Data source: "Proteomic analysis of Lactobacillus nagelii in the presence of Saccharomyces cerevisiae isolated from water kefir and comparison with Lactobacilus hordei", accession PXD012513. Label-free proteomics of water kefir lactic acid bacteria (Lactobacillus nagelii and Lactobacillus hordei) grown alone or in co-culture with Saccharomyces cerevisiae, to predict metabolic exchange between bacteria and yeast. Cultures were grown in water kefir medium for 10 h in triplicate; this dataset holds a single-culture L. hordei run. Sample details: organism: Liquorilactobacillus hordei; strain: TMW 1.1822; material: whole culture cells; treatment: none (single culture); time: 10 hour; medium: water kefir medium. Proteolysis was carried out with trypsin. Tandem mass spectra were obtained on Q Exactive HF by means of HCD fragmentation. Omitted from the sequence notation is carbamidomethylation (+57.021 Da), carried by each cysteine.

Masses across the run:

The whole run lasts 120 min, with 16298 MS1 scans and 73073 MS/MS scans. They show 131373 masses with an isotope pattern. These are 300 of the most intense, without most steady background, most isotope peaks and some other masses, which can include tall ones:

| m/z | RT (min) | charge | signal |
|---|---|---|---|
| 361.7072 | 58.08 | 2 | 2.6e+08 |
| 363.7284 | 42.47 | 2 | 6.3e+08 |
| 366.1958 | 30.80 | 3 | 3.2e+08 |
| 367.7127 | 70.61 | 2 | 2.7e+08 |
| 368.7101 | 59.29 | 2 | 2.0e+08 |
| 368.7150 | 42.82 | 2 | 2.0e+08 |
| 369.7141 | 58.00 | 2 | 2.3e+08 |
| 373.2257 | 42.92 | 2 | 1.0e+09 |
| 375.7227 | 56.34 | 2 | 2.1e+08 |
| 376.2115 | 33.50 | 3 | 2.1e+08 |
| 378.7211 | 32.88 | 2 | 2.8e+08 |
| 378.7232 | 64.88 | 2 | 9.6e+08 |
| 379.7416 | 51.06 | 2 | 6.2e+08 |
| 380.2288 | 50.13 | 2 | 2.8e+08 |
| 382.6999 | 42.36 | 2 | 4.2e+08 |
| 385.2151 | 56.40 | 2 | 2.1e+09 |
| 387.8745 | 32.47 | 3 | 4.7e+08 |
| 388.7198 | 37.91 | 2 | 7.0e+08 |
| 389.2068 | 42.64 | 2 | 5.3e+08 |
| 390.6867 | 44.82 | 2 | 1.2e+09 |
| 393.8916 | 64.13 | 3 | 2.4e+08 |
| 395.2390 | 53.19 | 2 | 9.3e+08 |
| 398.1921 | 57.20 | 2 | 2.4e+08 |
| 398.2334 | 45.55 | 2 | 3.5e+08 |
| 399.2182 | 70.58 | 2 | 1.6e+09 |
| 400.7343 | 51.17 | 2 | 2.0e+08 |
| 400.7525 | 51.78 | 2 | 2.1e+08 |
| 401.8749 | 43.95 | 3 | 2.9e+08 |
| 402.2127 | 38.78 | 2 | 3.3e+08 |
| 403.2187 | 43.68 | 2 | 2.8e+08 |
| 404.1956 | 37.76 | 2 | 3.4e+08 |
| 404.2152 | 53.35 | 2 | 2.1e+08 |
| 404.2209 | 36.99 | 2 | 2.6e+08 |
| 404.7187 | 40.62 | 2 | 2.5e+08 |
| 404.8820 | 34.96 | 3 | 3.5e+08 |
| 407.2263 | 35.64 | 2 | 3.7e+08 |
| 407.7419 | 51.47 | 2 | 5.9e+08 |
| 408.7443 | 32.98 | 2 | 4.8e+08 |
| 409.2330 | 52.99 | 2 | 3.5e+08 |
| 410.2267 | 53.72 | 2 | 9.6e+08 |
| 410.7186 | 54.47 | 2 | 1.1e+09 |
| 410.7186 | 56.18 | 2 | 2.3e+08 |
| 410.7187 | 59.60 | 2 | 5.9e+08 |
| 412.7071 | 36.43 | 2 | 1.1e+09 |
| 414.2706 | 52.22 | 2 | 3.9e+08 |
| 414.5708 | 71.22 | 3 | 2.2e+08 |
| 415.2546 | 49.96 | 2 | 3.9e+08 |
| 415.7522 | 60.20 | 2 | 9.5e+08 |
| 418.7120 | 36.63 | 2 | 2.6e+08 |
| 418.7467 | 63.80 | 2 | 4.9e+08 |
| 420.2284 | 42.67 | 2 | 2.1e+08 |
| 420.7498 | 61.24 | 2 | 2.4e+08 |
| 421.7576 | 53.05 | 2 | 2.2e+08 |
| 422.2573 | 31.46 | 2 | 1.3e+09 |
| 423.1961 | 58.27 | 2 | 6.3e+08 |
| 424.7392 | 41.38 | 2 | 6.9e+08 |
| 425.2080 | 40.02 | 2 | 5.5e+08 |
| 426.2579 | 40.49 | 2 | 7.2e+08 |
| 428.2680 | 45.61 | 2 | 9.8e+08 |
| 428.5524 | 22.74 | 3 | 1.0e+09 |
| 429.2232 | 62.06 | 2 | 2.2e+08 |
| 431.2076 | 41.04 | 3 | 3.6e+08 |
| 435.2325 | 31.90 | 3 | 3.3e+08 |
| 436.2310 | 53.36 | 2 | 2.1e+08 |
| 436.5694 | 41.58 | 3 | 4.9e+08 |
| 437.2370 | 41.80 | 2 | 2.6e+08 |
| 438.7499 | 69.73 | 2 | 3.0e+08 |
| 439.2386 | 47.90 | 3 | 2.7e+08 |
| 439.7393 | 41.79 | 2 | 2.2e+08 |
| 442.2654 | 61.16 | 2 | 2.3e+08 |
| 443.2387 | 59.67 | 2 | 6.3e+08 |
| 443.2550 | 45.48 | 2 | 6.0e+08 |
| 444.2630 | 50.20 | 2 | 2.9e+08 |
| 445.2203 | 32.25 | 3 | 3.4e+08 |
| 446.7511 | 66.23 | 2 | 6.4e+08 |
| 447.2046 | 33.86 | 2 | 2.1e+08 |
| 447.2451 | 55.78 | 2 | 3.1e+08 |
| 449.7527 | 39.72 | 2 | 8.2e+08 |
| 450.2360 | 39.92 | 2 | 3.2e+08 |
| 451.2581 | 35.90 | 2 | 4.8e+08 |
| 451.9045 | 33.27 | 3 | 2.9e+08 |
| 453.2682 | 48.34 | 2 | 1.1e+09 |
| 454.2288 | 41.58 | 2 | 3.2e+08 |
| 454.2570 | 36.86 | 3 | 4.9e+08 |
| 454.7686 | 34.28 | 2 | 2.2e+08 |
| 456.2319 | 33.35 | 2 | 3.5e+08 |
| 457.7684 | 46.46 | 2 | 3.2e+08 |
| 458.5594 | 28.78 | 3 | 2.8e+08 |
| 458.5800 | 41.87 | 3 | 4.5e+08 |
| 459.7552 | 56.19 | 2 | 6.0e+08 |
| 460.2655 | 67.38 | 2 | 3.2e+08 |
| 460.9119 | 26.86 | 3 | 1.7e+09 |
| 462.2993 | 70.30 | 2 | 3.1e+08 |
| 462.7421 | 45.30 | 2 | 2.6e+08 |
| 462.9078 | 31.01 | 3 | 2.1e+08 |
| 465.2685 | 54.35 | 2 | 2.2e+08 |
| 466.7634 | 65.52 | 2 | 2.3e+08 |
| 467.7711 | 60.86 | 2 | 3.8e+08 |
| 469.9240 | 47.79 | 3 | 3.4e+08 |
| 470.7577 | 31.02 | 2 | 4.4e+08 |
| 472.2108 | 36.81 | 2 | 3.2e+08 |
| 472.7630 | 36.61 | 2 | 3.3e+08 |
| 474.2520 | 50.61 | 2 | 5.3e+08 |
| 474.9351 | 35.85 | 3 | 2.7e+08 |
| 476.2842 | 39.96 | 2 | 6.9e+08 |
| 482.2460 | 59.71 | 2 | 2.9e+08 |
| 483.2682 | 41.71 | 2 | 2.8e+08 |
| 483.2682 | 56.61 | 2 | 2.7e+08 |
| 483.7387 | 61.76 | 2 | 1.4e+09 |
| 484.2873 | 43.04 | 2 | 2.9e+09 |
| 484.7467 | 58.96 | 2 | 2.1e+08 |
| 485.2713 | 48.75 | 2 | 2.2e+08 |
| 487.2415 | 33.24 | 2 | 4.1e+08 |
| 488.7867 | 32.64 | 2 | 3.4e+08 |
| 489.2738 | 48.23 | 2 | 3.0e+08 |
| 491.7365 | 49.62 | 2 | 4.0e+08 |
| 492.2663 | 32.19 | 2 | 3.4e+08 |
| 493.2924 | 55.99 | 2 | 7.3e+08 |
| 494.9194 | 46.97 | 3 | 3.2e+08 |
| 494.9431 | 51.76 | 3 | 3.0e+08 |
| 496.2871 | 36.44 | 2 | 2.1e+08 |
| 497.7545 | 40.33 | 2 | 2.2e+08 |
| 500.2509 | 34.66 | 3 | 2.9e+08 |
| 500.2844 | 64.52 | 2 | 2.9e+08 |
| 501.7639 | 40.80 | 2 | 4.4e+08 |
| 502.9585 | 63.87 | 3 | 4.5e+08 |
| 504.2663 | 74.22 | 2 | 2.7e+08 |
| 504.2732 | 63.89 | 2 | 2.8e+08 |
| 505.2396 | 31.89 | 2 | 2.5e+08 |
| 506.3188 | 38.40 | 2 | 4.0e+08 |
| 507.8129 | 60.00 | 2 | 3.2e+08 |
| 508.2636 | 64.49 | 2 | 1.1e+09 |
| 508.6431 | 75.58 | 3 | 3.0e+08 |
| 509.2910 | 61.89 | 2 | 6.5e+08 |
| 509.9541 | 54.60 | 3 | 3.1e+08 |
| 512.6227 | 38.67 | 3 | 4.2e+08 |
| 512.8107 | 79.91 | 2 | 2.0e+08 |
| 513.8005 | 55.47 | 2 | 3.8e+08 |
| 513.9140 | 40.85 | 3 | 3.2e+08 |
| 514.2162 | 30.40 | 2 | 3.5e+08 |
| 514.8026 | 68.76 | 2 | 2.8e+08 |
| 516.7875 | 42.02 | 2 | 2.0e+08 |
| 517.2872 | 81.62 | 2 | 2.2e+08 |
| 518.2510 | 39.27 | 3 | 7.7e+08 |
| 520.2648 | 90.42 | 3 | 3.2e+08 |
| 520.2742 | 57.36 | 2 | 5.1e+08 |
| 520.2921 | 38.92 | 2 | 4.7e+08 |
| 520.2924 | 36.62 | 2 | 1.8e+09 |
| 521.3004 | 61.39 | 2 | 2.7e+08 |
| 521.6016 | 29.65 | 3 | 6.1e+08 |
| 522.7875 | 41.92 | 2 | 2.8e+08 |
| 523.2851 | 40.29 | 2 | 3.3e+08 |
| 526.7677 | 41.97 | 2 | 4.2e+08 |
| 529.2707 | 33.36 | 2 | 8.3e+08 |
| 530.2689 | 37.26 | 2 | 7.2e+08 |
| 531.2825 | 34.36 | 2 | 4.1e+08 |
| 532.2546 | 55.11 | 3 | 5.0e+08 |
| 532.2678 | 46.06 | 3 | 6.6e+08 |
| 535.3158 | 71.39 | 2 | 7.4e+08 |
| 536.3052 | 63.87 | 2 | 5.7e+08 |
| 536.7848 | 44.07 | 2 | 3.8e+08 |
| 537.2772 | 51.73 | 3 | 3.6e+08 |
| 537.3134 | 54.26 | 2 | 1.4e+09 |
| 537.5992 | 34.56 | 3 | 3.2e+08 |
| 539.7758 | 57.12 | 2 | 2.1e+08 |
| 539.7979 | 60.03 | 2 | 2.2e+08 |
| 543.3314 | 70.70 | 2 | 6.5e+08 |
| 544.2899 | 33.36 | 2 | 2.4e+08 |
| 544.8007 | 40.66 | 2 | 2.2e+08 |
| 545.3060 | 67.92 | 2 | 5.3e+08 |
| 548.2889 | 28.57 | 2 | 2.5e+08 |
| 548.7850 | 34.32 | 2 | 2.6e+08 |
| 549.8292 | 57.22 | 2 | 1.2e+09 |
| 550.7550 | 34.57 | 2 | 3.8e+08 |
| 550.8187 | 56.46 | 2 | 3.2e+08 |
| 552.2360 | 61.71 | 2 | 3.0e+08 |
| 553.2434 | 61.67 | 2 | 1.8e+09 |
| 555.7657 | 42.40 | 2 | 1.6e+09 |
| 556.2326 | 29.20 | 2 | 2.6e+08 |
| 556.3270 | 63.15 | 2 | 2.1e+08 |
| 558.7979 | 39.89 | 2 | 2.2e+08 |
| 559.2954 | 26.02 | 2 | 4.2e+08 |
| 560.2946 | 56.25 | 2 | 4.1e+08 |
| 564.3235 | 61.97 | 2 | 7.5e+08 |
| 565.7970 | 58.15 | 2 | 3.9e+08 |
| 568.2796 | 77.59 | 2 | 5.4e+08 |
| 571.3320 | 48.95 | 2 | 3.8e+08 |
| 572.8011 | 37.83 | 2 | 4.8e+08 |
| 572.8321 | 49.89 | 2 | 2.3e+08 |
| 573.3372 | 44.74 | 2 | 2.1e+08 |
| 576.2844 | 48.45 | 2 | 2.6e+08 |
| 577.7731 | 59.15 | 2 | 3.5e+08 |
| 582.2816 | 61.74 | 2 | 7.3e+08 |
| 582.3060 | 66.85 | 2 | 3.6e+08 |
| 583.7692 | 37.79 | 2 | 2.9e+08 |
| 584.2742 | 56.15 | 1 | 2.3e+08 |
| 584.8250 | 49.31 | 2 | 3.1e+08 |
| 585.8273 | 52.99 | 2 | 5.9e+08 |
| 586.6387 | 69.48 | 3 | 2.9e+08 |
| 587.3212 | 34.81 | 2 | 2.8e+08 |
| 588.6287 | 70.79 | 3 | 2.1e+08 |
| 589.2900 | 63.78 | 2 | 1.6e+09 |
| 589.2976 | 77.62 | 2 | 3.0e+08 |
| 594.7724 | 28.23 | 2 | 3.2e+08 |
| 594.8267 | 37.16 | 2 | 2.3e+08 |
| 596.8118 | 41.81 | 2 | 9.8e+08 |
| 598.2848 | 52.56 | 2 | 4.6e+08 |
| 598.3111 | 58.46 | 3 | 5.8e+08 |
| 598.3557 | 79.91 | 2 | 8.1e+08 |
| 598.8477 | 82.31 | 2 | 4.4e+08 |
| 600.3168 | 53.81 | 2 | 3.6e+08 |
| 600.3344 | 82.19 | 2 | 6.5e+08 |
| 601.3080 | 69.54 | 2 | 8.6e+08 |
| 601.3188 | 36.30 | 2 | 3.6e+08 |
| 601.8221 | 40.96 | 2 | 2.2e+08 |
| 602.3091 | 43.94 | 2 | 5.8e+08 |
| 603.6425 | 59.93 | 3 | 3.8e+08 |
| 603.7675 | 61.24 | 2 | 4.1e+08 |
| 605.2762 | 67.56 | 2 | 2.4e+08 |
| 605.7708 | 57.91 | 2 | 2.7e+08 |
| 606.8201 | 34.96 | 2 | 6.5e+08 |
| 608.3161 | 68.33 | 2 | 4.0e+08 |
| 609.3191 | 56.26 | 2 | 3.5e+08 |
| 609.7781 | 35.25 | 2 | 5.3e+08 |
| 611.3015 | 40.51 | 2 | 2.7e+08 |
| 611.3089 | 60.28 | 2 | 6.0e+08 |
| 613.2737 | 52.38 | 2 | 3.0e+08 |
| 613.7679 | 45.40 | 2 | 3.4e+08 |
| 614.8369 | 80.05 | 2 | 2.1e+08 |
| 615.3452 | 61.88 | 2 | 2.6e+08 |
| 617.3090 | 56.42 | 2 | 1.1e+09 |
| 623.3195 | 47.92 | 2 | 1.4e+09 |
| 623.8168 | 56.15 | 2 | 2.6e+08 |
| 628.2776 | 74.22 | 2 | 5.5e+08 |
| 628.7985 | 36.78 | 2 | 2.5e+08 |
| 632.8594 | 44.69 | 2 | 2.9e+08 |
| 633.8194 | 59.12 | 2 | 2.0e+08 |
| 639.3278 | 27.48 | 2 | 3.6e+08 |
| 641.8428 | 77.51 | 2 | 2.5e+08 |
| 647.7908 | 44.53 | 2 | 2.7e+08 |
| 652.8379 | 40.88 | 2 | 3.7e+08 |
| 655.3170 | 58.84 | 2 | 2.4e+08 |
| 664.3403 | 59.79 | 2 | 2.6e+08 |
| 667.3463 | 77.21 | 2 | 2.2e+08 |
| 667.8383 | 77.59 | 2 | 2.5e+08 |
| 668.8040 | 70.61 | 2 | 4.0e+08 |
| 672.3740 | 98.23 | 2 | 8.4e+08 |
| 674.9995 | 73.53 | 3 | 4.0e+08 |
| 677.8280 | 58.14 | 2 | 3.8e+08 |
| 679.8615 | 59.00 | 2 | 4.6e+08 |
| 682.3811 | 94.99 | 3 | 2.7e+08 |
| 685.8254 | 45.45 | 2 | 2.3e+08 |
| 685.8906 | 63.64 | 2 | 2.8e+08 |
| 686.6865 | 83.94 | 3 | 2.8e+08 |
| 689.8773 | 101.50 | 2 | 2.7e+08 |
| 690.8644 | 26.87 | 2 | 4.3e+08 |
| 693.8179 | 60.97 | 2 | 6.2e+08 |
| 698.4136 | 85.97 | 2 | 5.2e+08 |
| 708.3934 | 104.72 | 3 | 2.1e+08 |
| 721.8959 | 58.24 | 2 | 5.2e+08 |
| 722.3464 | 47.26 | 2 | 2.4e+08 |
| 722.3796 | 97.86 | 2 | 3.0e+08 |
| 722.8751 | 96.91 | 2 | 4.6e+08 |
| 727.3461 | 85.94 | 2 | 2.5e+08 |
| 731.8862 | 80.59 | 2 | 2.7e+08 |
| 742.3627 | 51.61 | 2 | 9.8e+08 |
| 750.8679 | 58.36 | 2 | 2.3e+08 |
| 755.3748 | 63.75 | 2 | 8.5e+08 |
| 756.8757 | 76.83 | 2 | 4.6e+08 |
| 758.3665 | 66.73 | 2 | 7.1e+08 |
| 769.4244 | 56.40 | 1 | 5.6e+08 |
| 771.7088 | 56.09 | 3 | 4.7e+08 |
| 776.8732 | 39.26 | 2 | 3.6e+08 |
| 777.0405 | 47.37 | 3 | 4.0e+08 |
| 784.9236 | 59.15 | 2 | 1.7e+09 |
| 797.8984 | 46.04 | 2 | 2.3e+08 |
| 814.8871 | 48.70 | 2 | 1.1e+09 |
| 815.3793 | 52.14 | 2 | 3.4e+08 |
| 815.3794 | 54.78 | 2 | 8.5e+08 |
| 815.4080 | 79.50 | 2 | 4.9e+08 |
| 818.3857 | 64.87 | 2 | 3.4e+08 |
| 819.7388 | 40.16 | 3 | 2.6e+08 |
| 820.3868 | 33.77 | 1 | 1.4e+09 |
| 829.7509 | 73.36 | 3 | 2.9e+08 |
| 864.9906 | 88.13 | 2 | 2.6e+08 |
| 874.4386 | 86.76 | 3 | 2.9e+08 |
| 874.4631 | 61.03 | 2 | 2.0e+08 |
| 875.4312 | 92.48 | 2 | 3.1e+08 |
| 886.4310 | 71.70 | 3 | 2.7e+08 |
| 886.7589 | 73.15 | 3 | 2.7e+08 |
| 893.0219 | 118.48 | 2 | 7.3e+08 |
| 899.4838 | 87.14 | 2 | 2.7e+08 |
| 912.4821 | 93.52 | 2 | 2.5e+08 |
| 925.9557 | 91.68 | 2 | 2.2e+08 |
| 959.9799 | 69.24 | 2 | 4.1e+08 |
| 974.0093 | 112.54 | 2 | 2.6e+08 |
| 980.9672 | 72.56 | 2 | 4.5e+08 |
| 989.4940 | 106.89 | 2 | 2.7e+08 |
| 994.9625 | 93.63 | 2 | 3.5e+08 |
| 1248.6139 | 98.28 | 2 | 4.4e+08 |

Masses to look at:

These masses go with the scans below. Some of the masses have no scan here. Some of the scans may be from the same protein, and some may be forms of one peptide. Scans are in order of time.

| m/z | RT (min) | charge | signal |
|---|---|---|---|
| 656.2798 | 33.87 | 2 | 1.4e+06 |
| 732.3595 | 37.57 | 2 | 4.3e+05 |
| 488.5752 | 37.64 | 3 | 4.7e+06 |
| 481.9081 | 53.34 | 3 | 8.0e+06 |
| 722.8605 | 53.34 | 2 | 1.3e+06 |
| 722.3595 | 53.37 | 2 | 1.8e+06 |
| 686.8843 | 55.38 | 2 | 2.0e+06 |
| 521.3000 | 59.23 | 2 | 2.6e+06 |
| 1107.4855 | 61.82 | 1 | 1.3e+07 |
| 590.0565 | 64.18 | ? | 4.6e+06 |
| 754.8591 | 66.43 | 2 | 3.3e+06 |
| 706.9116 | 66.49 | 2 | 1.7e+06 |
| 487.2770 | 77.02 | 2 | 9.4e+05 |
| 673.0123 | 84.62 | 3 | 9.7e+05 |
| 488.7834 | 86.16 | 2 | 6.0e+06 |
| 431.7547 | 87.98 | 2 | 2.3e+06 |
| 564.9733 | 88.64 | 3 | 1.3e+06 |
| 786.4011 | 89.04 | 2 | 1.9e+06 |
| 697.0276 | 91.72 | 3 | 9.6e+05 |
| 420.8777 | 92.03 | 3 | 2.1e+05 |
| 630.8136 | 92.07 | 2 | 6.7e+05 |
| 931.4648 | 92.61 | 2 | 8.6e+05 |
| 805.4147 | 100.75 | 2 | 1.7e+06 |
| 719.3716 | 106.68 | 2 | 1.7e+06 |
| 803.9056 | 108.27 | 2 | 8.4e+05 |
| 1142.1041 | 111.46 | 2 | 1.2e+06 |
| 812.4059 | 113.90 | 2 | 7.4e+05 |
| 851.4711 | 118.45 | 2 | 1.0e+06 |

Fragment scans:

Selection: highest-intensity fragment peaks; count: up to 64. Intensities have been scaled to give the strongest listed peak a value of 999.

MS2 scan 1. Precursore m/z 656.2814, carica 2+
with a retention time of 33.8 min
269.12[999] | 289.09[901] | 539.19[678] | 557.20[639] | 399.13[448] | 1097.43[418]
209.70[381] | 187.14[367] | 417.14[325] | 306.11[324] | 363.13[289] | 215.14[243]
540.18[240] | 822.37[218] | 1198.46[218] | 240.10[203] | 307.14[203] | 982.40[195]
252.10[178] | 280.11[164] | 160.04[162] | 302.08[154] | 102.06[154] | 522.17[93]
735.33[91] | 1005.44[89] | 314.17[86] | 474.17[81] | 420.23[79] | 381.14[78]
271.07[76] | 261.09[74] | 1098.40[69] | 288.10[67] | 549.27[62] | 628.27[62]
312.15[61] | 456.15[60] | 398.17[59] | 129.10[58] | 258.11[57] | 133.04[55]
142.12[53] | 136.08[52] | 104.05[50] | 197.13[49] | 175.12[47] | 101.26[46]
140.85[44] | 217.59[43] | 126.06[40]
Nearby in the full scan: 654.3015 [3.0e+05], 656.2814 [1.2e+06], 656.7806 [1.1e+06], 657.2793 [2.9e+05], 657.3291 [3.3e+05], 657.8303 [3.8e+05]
Sequences that fit:
* ITDCSGEEICK (99%)
Ion assignments: [(102.06, "immonium E"), (129.10, "y1-H2O"), (133.04, "immonium C(cam)"), (187.14, "a2"), (197.13, "b2-H2O"), (215.14, "b2"), (307.14, "y2"), (312.15, "b3-H2O"), (420.23, "y3"), (549.27, "y4"), (735.33, "y6"), (822.37, "y7"), (982.40, "y8"), (1097.43, "y9"), (1198.46, "y10")]

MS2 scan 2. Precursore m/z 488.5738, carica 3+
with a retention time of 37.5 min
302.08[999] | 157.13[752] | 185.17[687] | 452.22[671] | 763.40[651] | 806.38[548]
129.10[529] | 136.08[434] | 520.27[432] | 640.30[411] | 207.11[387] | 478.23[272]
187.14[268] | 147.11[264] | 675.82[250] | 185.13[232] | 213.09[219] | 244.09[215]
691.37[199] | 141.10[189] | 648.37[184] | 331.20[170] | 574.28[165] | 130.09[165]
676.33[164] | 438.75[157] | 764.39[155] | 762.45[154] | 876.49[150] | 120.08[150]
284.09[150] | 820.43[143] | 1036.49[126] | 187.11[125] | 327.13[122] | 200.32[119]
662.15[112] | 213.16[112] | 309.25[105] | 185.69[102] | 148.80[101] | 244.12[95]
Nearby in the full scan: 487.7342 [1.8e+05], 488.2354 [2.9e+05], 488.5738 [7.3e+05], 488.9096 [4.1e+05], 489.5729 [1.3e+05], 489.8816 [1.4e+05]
Sequences that fit:
* LADQDTEFGRPSK (90%)
Ion assignments: [(120.08, "immonium F"), (129.10, "y1-H2O"), (130.09, "y1-NH3"), (147.11, "y1"), (157.13, "a2"), (185.13, "b2"), (331.20, "y3"), (574.28, "y10-NH3 2+"), (640.30, "y11 2+"), (675.82, "y12 2+"), (820.43, "y7"), (1036.49, "y9")]

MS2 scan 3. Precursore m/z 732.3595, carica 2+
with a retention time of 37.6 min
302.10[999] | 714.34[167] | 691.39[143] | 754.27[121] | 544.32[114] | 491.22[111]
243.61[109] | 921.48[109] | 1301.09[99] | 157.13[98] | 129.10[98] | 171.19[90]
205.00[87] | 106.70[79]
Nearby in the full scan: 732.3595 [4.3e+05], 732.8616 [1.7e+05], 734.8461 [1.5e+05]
Sequences that fit:
* LADQDTEFGRPSK (90%)
Ion assignments: [(129.10, "y1-H2O"), (157.13, "a2"), (544.32, "y5"), (691.39, "y6"), (921.48, "y8")]

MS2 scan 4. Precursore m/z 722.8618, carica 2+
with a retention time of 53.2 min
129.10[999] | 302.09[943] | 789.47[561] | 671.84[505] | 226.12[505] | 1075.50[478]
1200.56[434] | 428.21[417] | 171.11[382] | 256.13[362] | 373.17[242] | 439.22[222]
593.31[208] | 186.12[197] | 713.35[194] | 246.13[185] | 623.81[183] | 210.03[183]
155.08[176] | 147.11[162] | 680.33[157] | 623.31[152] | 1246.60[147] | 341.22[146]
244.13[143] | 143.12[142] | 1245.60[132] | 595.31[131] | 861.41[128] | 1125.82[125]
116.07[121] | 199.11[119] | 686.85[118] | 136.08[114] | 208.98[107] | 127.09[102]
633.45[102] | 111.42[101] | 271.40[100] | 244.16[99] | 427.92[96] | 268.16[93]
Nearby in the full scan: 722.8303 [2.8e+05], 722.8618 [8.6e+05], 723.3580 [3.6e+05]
Sequences that fit:
* TPGIDVEHGVYEK with an M+1 precursor (99%)
Ion assignments: [(129.10, "y1-H2O"), (136.08, "immonium Y"), (147.11, "y1"), (171.11, "a2"), (199.11, "b2"), (256.13, "b3"), (268.16, "internal-PGI"), (439.22, "y3"), (595.31, "y5"), (623.31, "y11 2+"), (671.84, "y12 2+"), (713.35, "prec-H2O 2+"), (861.41, "y7"), (1075.50, "y9"), (1245.60, "y11"), (1246.60, "y11 13C")]

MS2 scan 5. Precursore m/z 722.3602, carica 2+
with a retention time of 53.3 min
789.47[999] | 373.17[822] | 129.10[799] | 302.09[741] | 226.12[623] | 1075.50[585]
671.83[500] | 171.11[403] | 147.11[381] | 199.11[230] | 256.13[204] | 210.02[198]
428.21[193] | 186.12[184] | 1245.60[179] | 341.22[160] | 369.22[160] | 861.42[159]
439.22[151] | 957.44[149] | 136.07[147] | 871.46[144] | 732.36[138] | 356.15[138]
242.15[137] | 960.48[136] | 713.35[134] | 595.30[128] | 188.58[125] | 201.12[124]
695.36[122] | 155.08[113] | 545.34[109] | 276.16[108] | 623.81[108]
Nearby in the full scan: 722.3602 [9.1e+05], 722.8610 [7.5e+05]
Sequences that fit:
* TPGIDVEHGVYEK (99%)
Ion assignments: [(129.10, "y1-H2O"), (136.07, "immonium Y"), (147.11, "y1"), (171.11, "a2"), (199.11, "b2"), (256.13, "b3"), (276.16, "y2"), (341.22, "a4"), (369.22, "b4"), (439.22, "y3"), (595.30, "y5"), (671.83, "y12 2+"), (713.35, "prec-H2O 2+"), (732.36, "y6"), (861.42, "y7"), (960.48, "y8"), (1075.50, "y9"), (1245.60, "y11")]

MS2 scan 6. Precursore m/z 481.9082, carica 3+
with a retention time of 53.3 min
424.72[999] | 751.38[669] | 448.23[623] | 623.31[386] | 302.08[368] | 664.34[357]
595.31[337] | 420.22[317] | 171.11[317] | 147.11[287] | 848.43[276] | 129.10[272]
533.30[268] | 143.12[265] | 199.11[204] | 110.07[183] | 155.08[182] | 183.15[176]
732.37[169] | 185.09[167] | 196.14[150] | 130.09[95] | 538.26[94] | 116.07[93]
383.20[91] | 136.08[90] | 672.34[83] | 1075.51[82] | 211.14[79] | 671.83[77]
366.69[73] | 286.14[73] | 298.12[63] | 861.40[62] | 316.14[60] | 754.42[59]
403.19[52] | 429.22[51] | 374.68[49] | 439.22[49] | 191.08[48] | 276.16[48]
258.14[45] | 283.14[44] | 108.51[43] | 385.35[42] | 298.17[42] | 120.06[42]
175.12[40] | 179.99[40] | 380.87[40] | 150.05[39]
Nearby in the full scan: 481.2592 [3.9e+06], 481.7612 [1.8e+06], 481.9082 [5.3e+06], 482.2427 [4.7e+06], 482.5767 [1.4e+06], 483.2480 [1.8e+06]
Same neutral mass as scan 5, at another charge and at about the same time. Recurring here: that scan's y1, y2, y3, y5, y6, y7, y9 and y12 2+.
Sequences that fit:
* TPGIDVEHGVYEK (99%)
Ion assignments: [(110.07, "immonium H"), (129.10, "y1-H2O"), (130.09, "y1-NH3"), (136.08, "immonium Y"), (147.11, "y1"), (171.11, "a2"), (199.11, "b2"), (258.14, "y2-H2O"), (276.16, "y2"), (286.14, "internal-GID"), (366.69, "y6 2+"), (383.20, "internal-PGID"), (439.22, "y3"), (448.23, "y12 3+"), (538.26, "y9 2+"), (595.31, "y5"), (623.31, "y11 2+"), (671.83, "y12 2+"), (672.34, "y12 2+ 13C"), (732.37, "y6"), (861.40, "y7"), (1075.51, "y9")]
Likely interfering peptide: IPSMITSGR (2+, m/z 481.26): b2 211.14, b3 298.17, y4 420.22, y5 533.30, y6 664.34, y7 751.38, y8 848.43

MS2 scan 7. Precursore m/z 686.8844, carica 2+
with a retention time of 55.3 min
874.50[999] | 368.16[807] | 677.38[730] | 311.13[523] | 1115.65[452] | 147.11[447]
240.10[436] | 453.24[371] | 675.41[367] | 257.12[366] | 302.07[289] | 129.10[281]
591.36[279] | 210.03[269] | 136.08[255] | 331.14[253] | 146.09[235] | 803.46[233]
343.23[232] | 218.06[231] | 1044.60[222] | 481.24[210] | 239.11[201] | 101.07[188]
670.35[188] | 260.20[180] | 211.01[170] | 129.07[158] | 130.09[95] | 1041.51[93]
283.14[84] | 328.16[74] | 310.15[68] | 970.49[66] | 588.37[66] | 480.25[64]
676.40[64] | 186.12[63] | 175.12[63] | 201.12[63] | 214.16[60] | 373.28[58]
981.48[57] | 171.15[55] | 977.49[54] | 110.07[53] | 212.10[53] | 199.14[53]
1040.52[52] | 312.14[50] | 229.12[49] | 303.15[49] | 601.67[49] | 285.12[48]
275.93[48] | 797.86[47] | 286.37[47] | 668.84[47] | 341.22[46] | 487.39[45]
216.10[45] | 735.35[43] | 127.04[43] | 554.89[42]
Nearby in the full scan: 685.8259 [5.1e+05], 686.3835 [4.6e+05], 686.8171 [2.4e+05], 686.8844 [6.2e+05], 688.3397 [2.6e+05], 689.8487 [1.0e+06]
Sequences that fit:
* QQAGIAQSSQILK with an M+1 precursor (99%)
Ion assignments: [(101.07, "a1"), (129.07, "internal-AG"), (129.10, "y1-H2O"), (130.09, "y1-NH3"), (147.11, "y1"), (216.10, "internal-QS"), (239.11, "b2-H2O"), (240.10, "b2-NH3"), (257.12, "b2"), (260.20, "y2"), (310.15, "b3-H2O"), (311.13, "b3-NH3"), (328.16, "b3"), (368.16, "b4-NH3"), (373.28, "y3"), (480.25, "b5-H2O"), (481.24, "b5-NH3"), (588.37, "y5"), (675.41, "y6"), (677.38, "prec-H2O 2+"), (803.46, "y7"), (874.50, "y8"), (981.48, "b10-H2O"), (1044.60, "y10"), (1115.65, "y11")]

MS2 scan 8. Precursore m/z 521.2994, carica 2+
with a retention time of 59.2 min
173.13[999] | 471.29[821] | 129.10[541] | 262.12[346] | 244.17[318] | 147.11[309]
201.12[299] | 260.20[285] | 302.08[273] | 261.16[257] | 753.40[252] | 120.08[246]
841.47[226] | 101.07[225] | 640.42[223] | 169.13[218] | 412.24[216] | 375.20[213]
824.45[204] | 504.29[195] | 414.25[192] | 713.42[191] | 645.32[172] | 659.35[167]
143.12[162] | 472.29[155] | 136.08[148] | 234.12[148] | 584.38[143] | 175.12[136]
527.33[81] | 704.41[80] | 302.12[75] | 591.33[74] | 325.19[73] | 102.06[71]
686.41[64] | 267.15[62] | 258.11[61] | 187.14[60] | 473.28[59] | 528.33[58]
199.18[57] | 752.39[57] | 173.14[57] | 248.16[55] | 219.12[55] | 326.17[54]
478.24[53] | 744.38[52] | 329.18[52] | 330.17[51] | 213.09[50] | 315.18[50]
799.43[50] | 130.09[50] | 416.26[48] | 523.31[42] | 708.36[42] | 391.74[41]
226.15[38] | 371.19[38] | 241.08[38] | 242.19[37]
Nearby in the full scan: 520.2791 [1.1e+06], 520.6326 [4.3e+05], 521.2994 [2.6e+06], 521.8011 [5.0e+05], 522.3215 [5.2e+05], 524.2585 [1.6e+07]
Sequences that fit:
* SLQELPLNK (99%)
Ion assignments: [(101.07, "immonium Q"), (102.06, "immonium E"), (129.10, "y1-H2O"), (130.09, "y1-NH3"), (147.11, "y1"), (173.13, "a2"), (201.12, "b2"), (261.16, "y2"), (325.19, "internal-PLN"), (329.18, "b3"), (371.19, "internal-LQE"), (412.24, "y7-H2O 2+"), (471.29, "y4"), (584.38, "y5"), (713.42, "y6"), (824.45, "y7-NH3"), (841.47, "y7")]

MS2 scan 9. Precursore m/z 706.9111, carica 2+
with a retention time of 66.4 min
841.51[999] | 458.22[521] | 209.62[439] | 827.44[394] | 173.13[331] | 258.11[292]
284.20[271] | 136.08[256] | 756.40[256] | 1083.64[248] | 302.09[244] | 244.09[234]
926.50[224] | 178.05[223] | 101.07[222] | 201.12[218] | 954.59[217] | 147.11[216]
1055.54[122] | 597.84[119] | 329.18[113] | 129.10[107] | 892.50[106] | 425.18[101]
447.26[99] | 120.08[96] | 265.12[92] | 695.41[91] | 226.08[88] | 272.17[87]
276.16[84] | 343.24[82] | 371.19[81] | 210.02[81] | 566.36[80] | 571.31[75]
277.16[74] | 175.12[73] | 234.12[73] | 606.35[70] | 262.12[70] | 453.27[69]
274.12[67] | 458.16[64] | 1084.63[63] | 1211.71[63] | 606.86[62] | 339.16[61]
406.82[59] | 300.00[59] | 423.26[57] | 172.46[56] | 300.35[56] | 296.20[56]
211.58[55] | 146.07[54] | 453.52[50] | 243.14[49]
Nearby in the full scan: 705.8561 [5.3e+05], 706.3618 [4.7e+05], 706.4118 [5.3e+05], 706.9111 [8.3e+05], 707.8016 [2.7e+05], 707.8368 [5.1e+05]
Sequences that fit:
* SLQELPLNKIEK with an M+1 precursor (99%)
Ion assignments: [(101.07, "immonium Q"), (129.10, "y1-H2O"), (147.11, "y1"), (173.13, "a2"), (201.12, "b2"), (276.16, "y2"), (329.18, "b3"), (371.19, "internal-LQE"), (453.27, "internal-ELPL"), (458.22, "b4"), (566.36, "internal-PLNKI"), (571.31, "b5"), (597.84, "y10-NH3 2+"), (606.35, "y10 2+"), (695.41, "internal-PLNKIE"), (841.51, "y7"), (954.59, "y8"), (1083.64, "y9"), (1211.71, "y10")]

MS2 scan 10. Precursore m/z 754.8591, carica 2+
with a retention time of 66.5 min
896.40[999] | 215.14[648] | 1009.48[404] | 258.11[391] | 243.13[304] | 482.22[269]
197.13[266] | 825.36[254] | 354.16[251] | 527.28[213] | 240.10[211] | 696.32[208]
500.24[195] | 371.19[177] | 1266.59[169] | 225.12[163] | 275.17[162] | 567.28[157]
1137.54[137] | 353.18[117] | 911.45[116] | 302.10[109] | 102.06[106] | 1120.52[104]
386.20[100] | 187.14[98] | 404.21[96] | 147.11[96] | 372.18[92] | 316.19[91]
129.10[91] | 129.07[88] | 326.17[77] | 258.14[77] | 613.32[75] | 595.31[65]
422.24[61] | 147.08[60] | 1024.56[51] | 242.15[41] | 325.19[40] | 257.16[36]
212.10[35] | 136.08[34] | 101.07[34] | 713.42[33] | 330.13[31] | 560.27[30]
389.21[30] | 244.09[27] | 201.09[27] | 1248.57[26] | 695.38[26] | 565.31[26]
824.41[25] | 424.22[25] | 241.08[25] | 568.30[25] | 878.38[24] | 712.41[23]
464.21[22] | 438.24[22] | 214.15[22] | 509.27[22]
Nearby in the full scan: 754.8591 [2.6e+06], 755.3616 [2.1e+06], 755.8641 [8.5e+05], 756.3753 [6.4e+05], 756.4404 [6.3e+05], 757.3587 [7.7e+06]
Sequences that fit:
* EIEQIAEEYEQK (99%)
Ion assignments: [(101.07, "immonium Q"), (102.06, "a1"), (129.10, "y1-H2O"), (136.08, "immonium Y"), (147.11, "y1"), (201.09, "internal-AE"), (214.15, "internal-QI-CO"), (215.14, "a2"), (225.12, "b2-H2O"), (240.10, "internal-EQ-H2O"), (242.15, "internal-QI"), (243.13, "b2"), (257.16, "y2-H2O"), (258.11, "internal-EQ"), (258.14, "y2-NH3"), (275.17, "y2"), (330.13, "internal-AEE"), (353.18, "internal-IEQ-H2O"), (354.16, "b3-H2O"), (371.19, "internal-IEQ"), (372.18, "b3"), (386.20, "y3-H2O"), (404.21, "y3"), (482.22, "b4-H2O"), (500.24, "b4"), (560.27, "y9-H2O 2+"), (567.28, "y4"), (595.31, "b5-H2O"), (613.32, "b5"), (696.32, "y5"), (825.36, "y6"), (878.38, "y7-H2O"), (896.40, "y7"), (1009.48, "y8"), (1120.52, "y9-NH3"), (1137.54, "y9"), (1248.57, "y10-H2O"), (1266.59, "y10")]
Likely interfering peptide: IEDQLSESVAQYK (2+, m/z 755.38): y3 438.24, y4 509.27, y7 824.41, y8 911.45

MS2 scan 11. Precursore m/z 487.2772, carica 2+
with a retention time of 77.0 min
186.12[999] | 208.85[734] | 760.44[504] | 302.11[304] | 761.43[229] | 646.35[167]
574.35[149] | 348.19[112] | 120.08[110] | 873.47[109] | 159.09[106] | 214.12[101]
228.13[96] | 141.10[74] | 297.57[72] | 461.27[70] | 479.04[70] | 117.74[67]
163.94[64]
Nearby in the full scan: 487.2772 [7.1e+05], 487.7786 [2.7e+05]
Sequences that fit:
* NVWLLNSK (99%)
Ion assignments: [(159.09, "immonium W"), (186.12, "a2"), (214.12, "b2"), (228.13, "internal-LN"), (348.19, "y3"), (461.27, "y4"), (574.35, "y5"), (760.44, "y6")]

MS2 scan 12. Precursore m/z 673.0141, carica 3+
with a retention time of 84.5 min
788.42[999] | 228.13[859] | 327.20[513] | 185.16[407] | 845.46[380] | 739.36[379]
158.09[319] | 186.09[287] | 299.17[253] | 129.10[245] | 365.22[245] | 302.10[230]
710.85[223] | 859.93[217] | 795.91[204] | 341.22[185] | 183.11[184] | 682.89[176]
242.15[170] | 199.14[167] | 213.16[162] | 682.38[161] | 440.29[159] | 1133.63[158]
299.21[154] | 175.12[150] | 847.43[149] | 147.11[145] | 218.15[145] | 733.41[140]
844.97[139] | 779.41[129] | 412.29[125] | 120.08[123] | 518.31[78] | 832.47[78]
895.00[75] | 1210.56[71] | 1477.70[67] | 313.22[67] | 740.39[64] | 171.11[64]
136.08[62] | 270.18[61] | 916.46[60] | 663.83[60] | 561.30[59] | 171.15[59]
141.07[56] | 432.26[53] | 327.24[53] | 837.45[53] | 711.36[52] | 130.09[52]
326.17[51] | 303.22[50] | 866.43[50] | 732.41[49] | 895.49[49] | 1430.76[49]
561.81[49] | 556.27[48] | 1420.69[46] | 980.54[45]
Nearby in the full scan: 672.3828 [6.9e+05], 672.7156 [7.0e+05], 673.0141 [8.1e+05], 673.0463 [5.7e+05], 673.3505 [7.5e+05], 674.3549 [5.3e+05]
Sequences that fit:
* NALGAIGPLDEEYLEEKR (99%)
Ion assignments: [(136.08, "immonium Y"), (158.09, "a2"), (175.12, "y1"), (186.09, "b2"), (242.15, "internal-ALG"), (299.17, "b3"), (303.22, "y2"), (326.17, "internal-PLD"), (432.26, "y3"), (561.30, "y4"), (710.85, "y11 2+"), (739.36, "y12 2+"), (795.91, "y13 2+"), (837.45, "y6"), (859.93, "y15 2+"), (916.46, "y16 2+"), (1210.56, "y9"), (1420.69, "y11"), (1477.70, "y12")]

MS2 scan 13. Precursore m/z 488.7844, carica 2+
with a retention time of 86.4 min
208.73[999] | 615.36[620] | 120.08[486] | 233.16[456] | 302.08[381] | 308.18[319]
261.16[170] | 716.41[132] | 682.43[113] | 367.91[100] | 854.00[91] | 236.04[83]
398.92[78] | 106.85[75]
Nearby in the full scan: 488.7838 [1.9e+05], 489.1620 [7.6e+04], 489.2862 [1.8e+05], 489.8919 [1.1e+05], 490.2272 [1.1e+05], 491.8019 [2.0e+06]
Sequences that fit:
* LFTPFVPR (65%)
Ion assignments: [(120.08, "immonium F"), (233.16, "a2"), (261.16, "b2"), (308.18, "y5 2+"), (615.36, "y5"), (716.41, "y6")]

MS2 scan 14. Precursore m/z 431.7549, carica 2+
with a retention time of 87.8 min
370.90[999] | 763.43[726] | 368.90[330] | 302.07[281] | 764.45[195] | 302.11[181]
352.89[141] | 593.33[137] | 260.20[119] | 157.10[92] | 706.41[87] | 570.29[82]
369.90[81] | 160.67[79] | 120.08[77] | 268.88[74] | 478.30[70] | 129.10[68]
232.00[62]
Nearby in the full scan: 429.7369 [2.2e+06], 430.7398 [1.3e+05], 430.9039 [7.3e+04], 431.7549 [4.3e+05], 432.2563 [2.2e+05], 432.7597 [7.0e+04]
Sequences that fit:
* VGLDAFLK (99%)
Ion assignments: [(120.08, "immonium F"), (129.10, "a2"), (157.10, "b2"), (260.20, "y2"), (478.30, "y4"), (593.33, "y5"), (706.41, "y6"), (763.43, "y7")]

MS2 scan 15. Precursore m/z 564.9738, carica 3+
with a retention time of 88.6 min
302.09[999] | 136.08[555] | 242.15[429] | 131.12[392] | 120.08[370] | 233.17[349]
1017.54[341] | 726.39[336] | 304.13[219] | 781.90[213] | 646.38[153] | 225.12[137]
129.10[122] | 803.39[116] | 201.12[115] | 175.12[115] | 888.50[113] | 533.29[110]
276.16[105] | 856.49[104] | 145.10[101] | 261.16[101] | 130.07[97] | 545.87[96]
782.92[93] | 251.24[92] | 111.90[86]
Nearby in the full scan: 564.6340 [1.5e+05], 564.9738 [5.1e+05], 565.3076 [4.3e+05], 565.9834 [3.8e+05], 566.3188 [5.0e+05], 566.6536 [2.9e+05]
Sequences that fit:
* IQGTYLEEILKEEK (90%)
Ion assignments: [(129.10, "y1-H2O"), (136.08, "immonium Y"), (225.12, "b2-NH3"), (242.15, "b2"), (276.16, "y2"), (533.29, "y4"), (646.38, "y5"), (726.39, "y12 2+"), (781.90, "y13-NH3 2+"), (888.50, "y7"), (1017.54, "y8")]

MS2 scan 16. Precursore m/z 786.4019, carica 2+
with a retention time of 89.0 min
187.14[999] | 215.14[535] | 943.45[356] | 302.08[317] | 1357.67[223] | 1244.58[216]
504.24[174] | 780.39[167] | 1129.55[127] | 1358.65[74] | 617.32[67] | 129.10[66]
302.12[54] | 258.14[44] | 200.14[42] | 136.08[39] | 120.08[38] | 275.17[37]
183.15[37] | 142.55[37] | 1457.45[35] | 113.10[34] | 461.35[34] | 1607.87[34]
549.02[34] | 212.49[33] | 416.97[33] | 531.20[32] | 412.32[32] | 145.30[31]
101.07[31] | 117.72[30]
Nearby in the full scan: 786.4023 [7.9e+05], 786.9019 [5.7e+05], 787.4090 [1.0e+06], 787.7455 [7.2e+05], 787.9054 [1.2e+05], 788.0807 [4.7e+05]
Sequences that fit:
* TILDSVYYLNDQK (99%)
Ion assignments: [(101.07, "immonium Q"), (129.10, "y1-H2O"), (136.08, "immonium Y"), (187.14, "a2"), (215.14, "b2"), (258.14, "y2-NH3"), (275.17, "y2"), (504.24, "y4"), (617.32, "y5"), (780.39, "y6"), (943.45, "y7"), (1129.55, "y9"), (1244.58, "y10"), (1357.67, "y11")]

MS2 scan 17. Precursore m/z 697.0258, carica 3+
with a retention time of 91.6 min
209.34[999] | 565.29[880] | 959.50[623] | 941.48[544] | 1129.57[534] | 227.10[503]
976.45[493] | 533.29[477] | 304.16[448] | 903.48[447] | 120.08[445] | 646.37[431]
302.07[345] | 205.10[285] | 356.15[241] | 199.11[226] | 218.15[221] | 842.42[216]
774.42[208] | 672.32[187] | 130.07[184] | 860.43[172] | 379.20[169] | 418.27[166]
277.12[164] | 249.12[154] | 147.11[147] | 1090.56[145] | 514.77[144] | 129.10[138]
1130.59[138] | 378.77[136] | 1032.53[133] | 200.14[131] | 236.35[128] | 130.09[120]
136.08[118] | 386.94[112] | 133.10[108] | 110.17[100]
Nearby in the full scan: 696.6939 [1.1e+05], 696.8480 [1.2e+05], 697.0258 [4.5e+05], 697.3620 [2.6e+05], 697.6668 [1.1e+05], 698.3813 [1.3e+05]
Sequences that fit:
* EFLYHIGVPEEQIDSIAK with an M+1 precursor (99%)
Ion assignments: [(120.08, "immonium F"), (129.10, "y1-H2O"), (130.09, "y1-NH3"), (136.08, "immonium Y"), (147.11, "y1"), (199.11, "internal-PE-CO"), (200.14, "y2-H2O"), (218.15, "y2"), (227.10, "internal-PE"), (249.12, "a2"), (277.12, "b2"), (356.15, "internal-PEE"), (379.20, "y7-NH3 2+"), (418.27, "y4"), (533.29, "y5"), (565.29, "y10 2+"), (646.37, "y6"), (672.32, "b5-H2O"), (842.42, "b7-H2O"), (860.43, "b7"), (903.48, "y8"), (941.48, "b8-H2O"), (959.50, "b8"), (1032.53, "y9"), (1129.57, "y10")]

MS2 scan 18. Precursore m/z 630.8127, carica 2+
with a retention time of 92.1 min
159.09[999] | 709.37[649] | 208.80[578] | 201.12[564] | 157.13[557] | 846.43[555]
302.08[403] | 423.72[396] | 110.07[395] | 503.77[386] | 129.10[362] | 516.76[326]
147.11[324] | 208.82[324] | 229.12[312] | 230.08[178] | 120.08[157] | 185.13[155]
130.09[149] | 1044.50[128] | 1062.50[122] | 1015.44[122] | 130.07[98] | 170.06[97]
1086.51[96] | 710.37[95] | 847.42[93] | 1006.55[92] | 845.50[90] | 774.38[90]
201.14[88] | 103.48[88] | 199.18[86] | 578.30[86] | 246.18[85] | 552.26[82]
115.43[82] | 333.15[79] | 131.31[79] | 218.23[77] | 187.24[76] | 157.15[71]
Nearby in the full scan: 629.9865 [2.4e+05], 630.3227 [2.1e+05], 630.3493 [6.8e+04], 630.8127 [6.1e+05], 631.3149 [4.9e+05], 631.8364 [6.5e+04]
Sequences that fit:
* DLWHGFMQVK (99%)
Ion assignments: [(110.07, "immonium H"), (120.08, "immonium F"), (129.10, "y1-H2O"), (130.09, "y1-NH3"), (147.11, "y1"), (159.09, "immonium W"), (201.12, "a2"), (229.12, "b2"), (246.18, "y2"), (423.72, "y7 2+"), (516.76, "y8 2+"), (552.26, "b4"), (709.37, "y6"), (846.43, "y7"), (1015.44, "b8")]

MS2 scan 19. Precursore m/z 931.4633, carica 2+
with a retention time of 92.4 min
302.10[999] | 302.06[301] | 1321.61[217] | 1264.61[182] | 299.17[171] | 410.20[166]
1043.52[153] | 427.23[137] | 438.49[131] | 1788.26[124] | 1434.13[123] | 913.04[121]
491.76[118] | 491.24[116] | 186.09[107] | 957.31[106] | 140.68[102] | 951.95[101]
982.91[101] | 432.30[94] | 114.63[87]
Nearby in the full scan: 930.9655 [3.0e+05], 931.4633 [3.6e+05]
Sequences that fit:
* NALGAIGPLDEEYLEEK with an M+1 precursor (90%)
Ion assignments: [(186.09, "b2"), (299.17, "b3"), (410.20, "b5-NH3"), (427.23, "b5"), (1264.61, "y10"), (1321.61, "y11")]

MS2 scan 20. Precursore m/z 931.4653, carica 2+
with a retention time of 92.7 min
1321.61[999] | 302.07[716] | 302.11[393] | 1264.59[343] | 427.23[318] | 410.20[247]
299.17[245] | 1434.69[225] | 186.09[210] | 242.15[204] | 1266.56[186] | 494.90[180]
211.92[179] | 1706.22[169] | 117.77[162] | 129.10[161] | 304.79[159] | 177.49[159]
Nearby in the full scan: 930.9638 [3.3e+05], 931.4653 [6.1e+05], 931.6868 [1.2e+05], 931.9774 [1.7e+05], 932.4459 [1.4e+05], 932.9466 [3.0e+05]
Sequences that fit:
* NALGAIGPLDEEYLEEK with an M+1 precursor (90%)
Ion assignments: [(129.10, "y1-H2O"), (186.09, "b2"), (242.15, "internal-ALG"), (299.17, "b3"), (410.20, "b5-NH3"), (427.23, "b5"), (1264.59, "y10"), (1321.61, "y11"), (1434.69, "y12")]

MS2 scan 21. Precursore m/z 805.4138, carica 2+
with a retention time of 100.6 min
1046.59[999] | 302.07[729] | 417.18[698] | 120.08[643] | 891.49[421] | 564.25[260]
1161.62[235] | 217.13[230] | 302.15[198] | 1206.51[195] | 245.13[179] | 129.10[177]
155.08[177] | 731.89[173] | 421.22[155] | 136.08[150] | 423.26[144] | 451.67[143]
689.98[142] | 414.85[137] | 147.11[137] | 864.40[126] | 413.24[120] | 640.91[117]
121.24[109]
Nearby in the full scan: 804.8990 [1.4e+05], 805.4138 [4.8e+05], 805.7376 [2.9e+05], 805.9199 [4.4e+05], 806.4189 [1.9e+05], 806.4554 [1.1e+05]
Sequences that fit:
* FPGFDPEIQGVYLK (95%)
Ion assignments: [(120.08, "immonium F"), (129.10, "y1-H2O"), (136.08, "immonium Y"), (147.11, "y1"), (155.08, "internal-PG"), (217.13, "a2"), (245.13, "b2"), (302.15, "b3"), (417.18, "internal-PGFD"), (423.26, "y3"), (564.25, "b5"), (731.89, "y13 2+"), (1046.59, "y9"), (1161.62, "y10")]

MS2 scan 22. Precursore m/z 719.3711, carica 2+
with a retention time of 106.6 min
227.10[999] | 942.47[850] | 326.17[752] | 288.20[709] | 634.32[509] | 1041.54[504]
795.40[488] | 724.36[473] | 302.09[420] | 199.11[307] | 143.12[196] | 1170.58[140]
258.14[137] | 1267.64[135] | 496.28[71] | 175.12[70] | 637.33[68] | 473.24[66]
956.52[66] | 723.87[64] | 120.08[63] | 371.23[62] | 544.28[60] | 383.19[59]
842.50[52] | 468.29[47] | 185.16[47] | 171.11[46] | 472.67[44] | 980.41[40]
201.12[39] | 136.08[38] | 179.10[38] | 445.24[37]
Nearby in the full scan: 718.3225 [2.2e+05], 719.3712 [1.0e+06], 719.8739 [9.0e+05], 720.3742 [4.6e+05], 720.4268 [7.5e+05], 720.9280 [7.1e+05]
Sequences that fit:
* GIPEVFASSFDLR (99%)
Ion assignments: [(120.08, "immonium F"), (143.12, "a2"), (171.11, "b2"), (175.12, "y1"), (199.11, "internal-PE-CO"), (227.10, "internal-PE"), (288.20, "y2"), (326.17, "internal-PEV"), (496.28, "b5"), (544.28, "internal-PEVFA"), (634.32, "y11 2+"), (637.33, "y5"), (724.36, "y6"), (795.40, "y7"), (942.47, "y8"), (1041.54, "y9"), (1170.58, "y10"), (1267.64, "y11")]

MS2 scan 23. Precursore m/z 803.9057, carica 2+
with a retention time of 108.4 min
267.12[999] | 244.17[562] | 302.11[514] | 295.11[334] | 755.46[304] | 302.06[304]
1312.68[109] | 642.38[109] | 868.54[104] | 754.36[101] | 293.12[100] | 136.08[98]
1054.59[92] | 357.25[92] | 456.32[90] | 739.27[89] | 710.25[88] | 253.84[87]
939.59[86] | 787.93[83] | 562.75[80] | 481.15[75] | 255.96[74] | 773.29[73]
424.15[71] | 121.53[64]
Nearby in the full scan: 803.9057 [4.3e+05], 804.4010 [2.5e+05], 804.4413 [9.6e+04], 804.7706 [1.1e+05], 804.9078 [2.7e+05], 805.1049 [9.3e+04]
Sequences that fit:
* MYEEDALLADVLPK (99%)
Ion assignments: [(136.08, "immonium Y"), (244.17, "y2"), (267.12, "a2"), (293.12, "internal-YE"), (295.11, "b2"), (357.25, "y3"), (424.15, "b3"), (456.32, "y4"), (642.38, "y6"), (739.27, "b6"), (755.46, "y7"), (868.54, "y8"), (939.59, "y9"), (1312.68, "y12")]

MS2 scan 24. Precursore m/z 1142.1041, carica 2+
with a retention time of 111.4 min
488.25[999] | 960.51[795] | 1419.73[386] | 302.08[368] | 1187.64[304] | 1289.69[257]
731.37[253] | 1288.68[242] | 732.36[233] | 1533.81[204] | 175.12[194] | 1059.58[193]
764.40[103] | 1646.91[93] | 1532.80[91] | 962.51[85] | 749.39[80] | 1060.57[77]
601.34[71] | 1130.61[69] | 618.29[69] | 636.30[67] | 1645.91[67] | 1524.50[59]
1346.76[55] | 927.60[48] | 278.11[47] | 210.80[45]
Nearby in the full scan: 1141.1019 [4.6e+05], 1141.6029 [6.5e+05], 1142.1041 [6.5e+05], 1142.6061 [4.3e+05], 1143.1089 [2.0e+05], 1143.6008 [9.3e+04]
Sequences that fit:
* SLYNSALIMTGAVPVYIPTDR with an M+2 precursor (99%)
Ion assignments: [(175.12, "y1"), (278.11, "internal-YN"), (488.25, "y4"), (601.34, "y5"), (618.29, "b6-H2O"), (636.30, "b6"), (731.37, "b7-H2O"), (732.36, "b7-NH3"), (749.39, "b7"), (764.40, "y6"), (960.51, "y8"), (1059.58, "y9"), (1130.61, "y10"), (1187.64, "y11"), (1288.68, "y12"), (1289.69, "y12 13C"), (1419.73, "y13"), (1532.80, "y14"), (1533.81, "y14 13C"), (1645.91, "y15"), (1646.91, "y15 13C")]

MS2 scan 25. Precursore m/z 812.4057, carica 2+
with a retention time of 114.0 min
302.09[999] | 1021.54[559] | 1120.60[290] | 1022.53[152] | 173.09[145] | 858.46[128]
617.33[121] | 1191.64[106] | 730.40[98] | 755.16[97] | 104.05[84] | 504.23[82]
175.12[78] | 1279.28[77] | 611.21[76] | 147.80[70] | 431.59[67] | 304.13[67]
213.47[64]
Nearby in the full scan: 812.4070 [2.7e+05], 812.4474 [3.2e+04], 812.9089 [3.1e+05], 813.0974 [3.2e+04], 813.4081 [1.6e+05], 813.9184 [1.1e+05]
Sequences that fit:
* TAMEAVYQLLDVDR (99%)
Ion assignments: [(104.05, "immonium M"), (173.09, "b2"), (175.12, "y1"), (304.13, "b3"), (617.33, "y5"), (730.40, "y6"), (858.46, "y7"), (1021.54, "y8"), (1120.60, "y9"), (1191.64, "y10")]

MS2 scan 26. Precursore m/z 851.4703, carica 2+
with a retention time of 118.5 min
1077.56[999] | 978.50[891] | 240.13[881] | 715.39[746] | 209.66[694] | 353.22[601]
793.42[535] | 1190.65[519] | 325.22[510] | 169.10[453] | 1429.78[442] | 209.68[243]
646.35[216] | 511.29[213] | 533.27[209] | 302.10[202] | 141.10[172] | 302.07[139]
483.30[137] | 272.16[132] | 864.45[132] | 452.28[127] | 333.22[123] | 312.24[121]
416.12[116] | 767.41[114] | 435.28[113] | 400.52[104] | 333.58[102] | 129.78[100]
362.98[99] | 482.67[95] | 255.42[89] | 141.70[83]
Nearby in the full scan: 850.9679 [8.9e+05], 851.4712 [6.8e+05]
Sequences that fit:
* TGIPAAIVNAFLTEQR with an M+1 precursor (99%)
Ion assignments: [(141.10, "internal-PA-CO"), (169.10, "internal-PA"), (240.13, "internal-PAA"), (272.16, "b3"), (353.22, "internal-IPAA"), (452.28, "internal-PAAIV"), (511.29, "b6"), (533.27, "y4"), (646.35, "y5"), (715.39, "y13 2+"), (793.42, "y6"), (864.45, "y7"), (978.50, "y8"), (1077.56, "y9"), (1190.65, "y10"), (1429.78, "y13")]

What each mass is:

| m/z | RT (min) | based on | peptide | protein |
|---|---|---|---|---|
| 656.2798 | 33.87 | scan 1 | ITDCSGEEICK | Oleate hydratase (A0A3Q8CY23) |
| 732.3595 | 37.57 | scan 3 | LADQDTEFGRPSK | Oleate hydratase (A0A3Q8CY23) |
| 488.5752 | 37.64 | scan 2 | LADQDTEFGRPSK | Oleate hydratase (A0A3Q8CY23) |
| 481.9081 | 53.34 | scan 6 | TPGIDVEHGVYEK | Ornithine decarboxylase (A0A3Q8C8B6) |
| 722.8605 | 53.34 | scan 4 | TPGIDVEHGVYEK with an M+1 precursor | Ornithine decarboxylase (A0A3Q8C8B6) |
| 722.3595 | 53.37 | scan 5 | TPGIDVEHGVYEK | Ornithine decarboxylase (A0A3Q8C8B6) |
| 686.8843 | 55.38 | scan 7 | QQAGIAQSSQILK with an M+1 precursor | Ornithine decarboxylase (A0A3Q8C8B6) |
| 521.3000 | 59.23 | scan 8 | SLQELPLNK | Oleate hydratase (A0A3Q8CY23) |
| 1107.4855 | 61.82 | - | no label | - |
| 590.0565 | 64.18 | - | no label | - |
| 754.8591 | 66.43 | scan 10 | EIEQIAEEYEQK | Ornithine decarboxylase (A0A3Q8C8B6) |
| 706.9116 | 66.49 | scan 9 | SLQELPLNKIEK with an M+1 precursor | Oleate hydratase (A0A3Q8CY23) |
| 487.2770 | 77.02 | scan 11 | NVWLLNSK | Ornithine decarboxylase (A0A3Q8C8B6) |
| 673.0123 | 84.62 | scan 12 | NALGAIGPLDEEYLEEKR | Ornithine decarboxylase (A0A3Q8C8B6) |
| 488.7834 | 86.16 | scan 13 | LFTPFVPR (uncertain) | Ornithine decarboxylase (A0A3Q8C8B6), if the peptide is right |
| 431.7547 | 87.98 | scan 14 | VGLDAFLK | Oleate hydratase (A0A3Q8CY23) |
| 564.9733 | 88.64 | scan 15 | IQGTYLEEILKEEK | Oleate hydratase (A0A3Q8CY23) |
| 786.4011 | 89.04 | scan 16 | TILDSVYYLNDQK | Oleate hydratase (A0A3Q8CY23) |
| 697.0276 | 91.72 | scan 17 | EFLYHIGVPEEQIDSIAK with an M+1 precursor | Oleate hydratase (A0A3Q8CY23) |
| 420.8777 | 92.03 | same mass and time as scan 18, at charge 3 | DLWHGFMQVK | Ornithine decarboxylase (A0A3Q8C8B6) |
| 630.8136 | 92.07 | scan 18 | DLWHGFMQVK | Ornithine decarboxylase (A0A3Q8C8B6) |
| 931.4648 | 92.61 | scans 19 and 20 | NALGAIGPLDEEYLEEK with an M+1 precursor | Ornithine decarboxylase (A0A3Q8C8B6) |
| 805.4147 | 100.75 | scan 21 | FPGFDPEIQGVYLK | Ornithine decarboxylase (A0A3Q8C8B6) |
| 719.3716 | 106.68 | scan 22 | GIPEVFASSFDLR | Oleate hydratase (A0A3Q8CY23) |
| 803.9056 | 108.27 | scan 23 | MYEEDALLADVLPK | Ornithine decarboxylase (A0A3Q8C8B6) |
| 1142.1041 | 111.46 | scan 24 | SLYNSALIMTGAVPVYIPTDR with an M+2 precursor | Ornithine decarboxylase (A0A3Q8C8B6) |
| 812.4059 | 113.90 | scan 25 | TAMEAVYQLLDVDR | Oleate hydratase (A0A3Q8CY23) |
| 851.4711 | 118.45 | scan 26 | TGIPAAIVNAFLTEQR with an M+1 precursor | Ornithine decarboxylase (A0A3Q8C8B6) |

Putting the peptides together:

- Scans 1, 2, 3, 8, 9, 14, 15, 16, 17, 22 and 25: 10 peptides of Oleate hydratase (BSQ49_02095, A0A3Q8CY23, Liquorilactobacillus hordei). These scans cover residues 322-334, 427-455, 513-572 and 574-587 of its 589 residues.
- Scans 4, 5, 6, 7, 10, 11, 12, 18, 19, 20, 21, 23, 24 and 26: 11 peptides of Ornithine decarboxylase (BSQ49_00470, A0A3Q8C8B6, Liquorilactobacillus hordei). These scans cover residues 79-90, 210-248, 340-352, 452-469, 484-512, 549-562 and 675-688 of its 702 residues. Scan 13 may belong here too.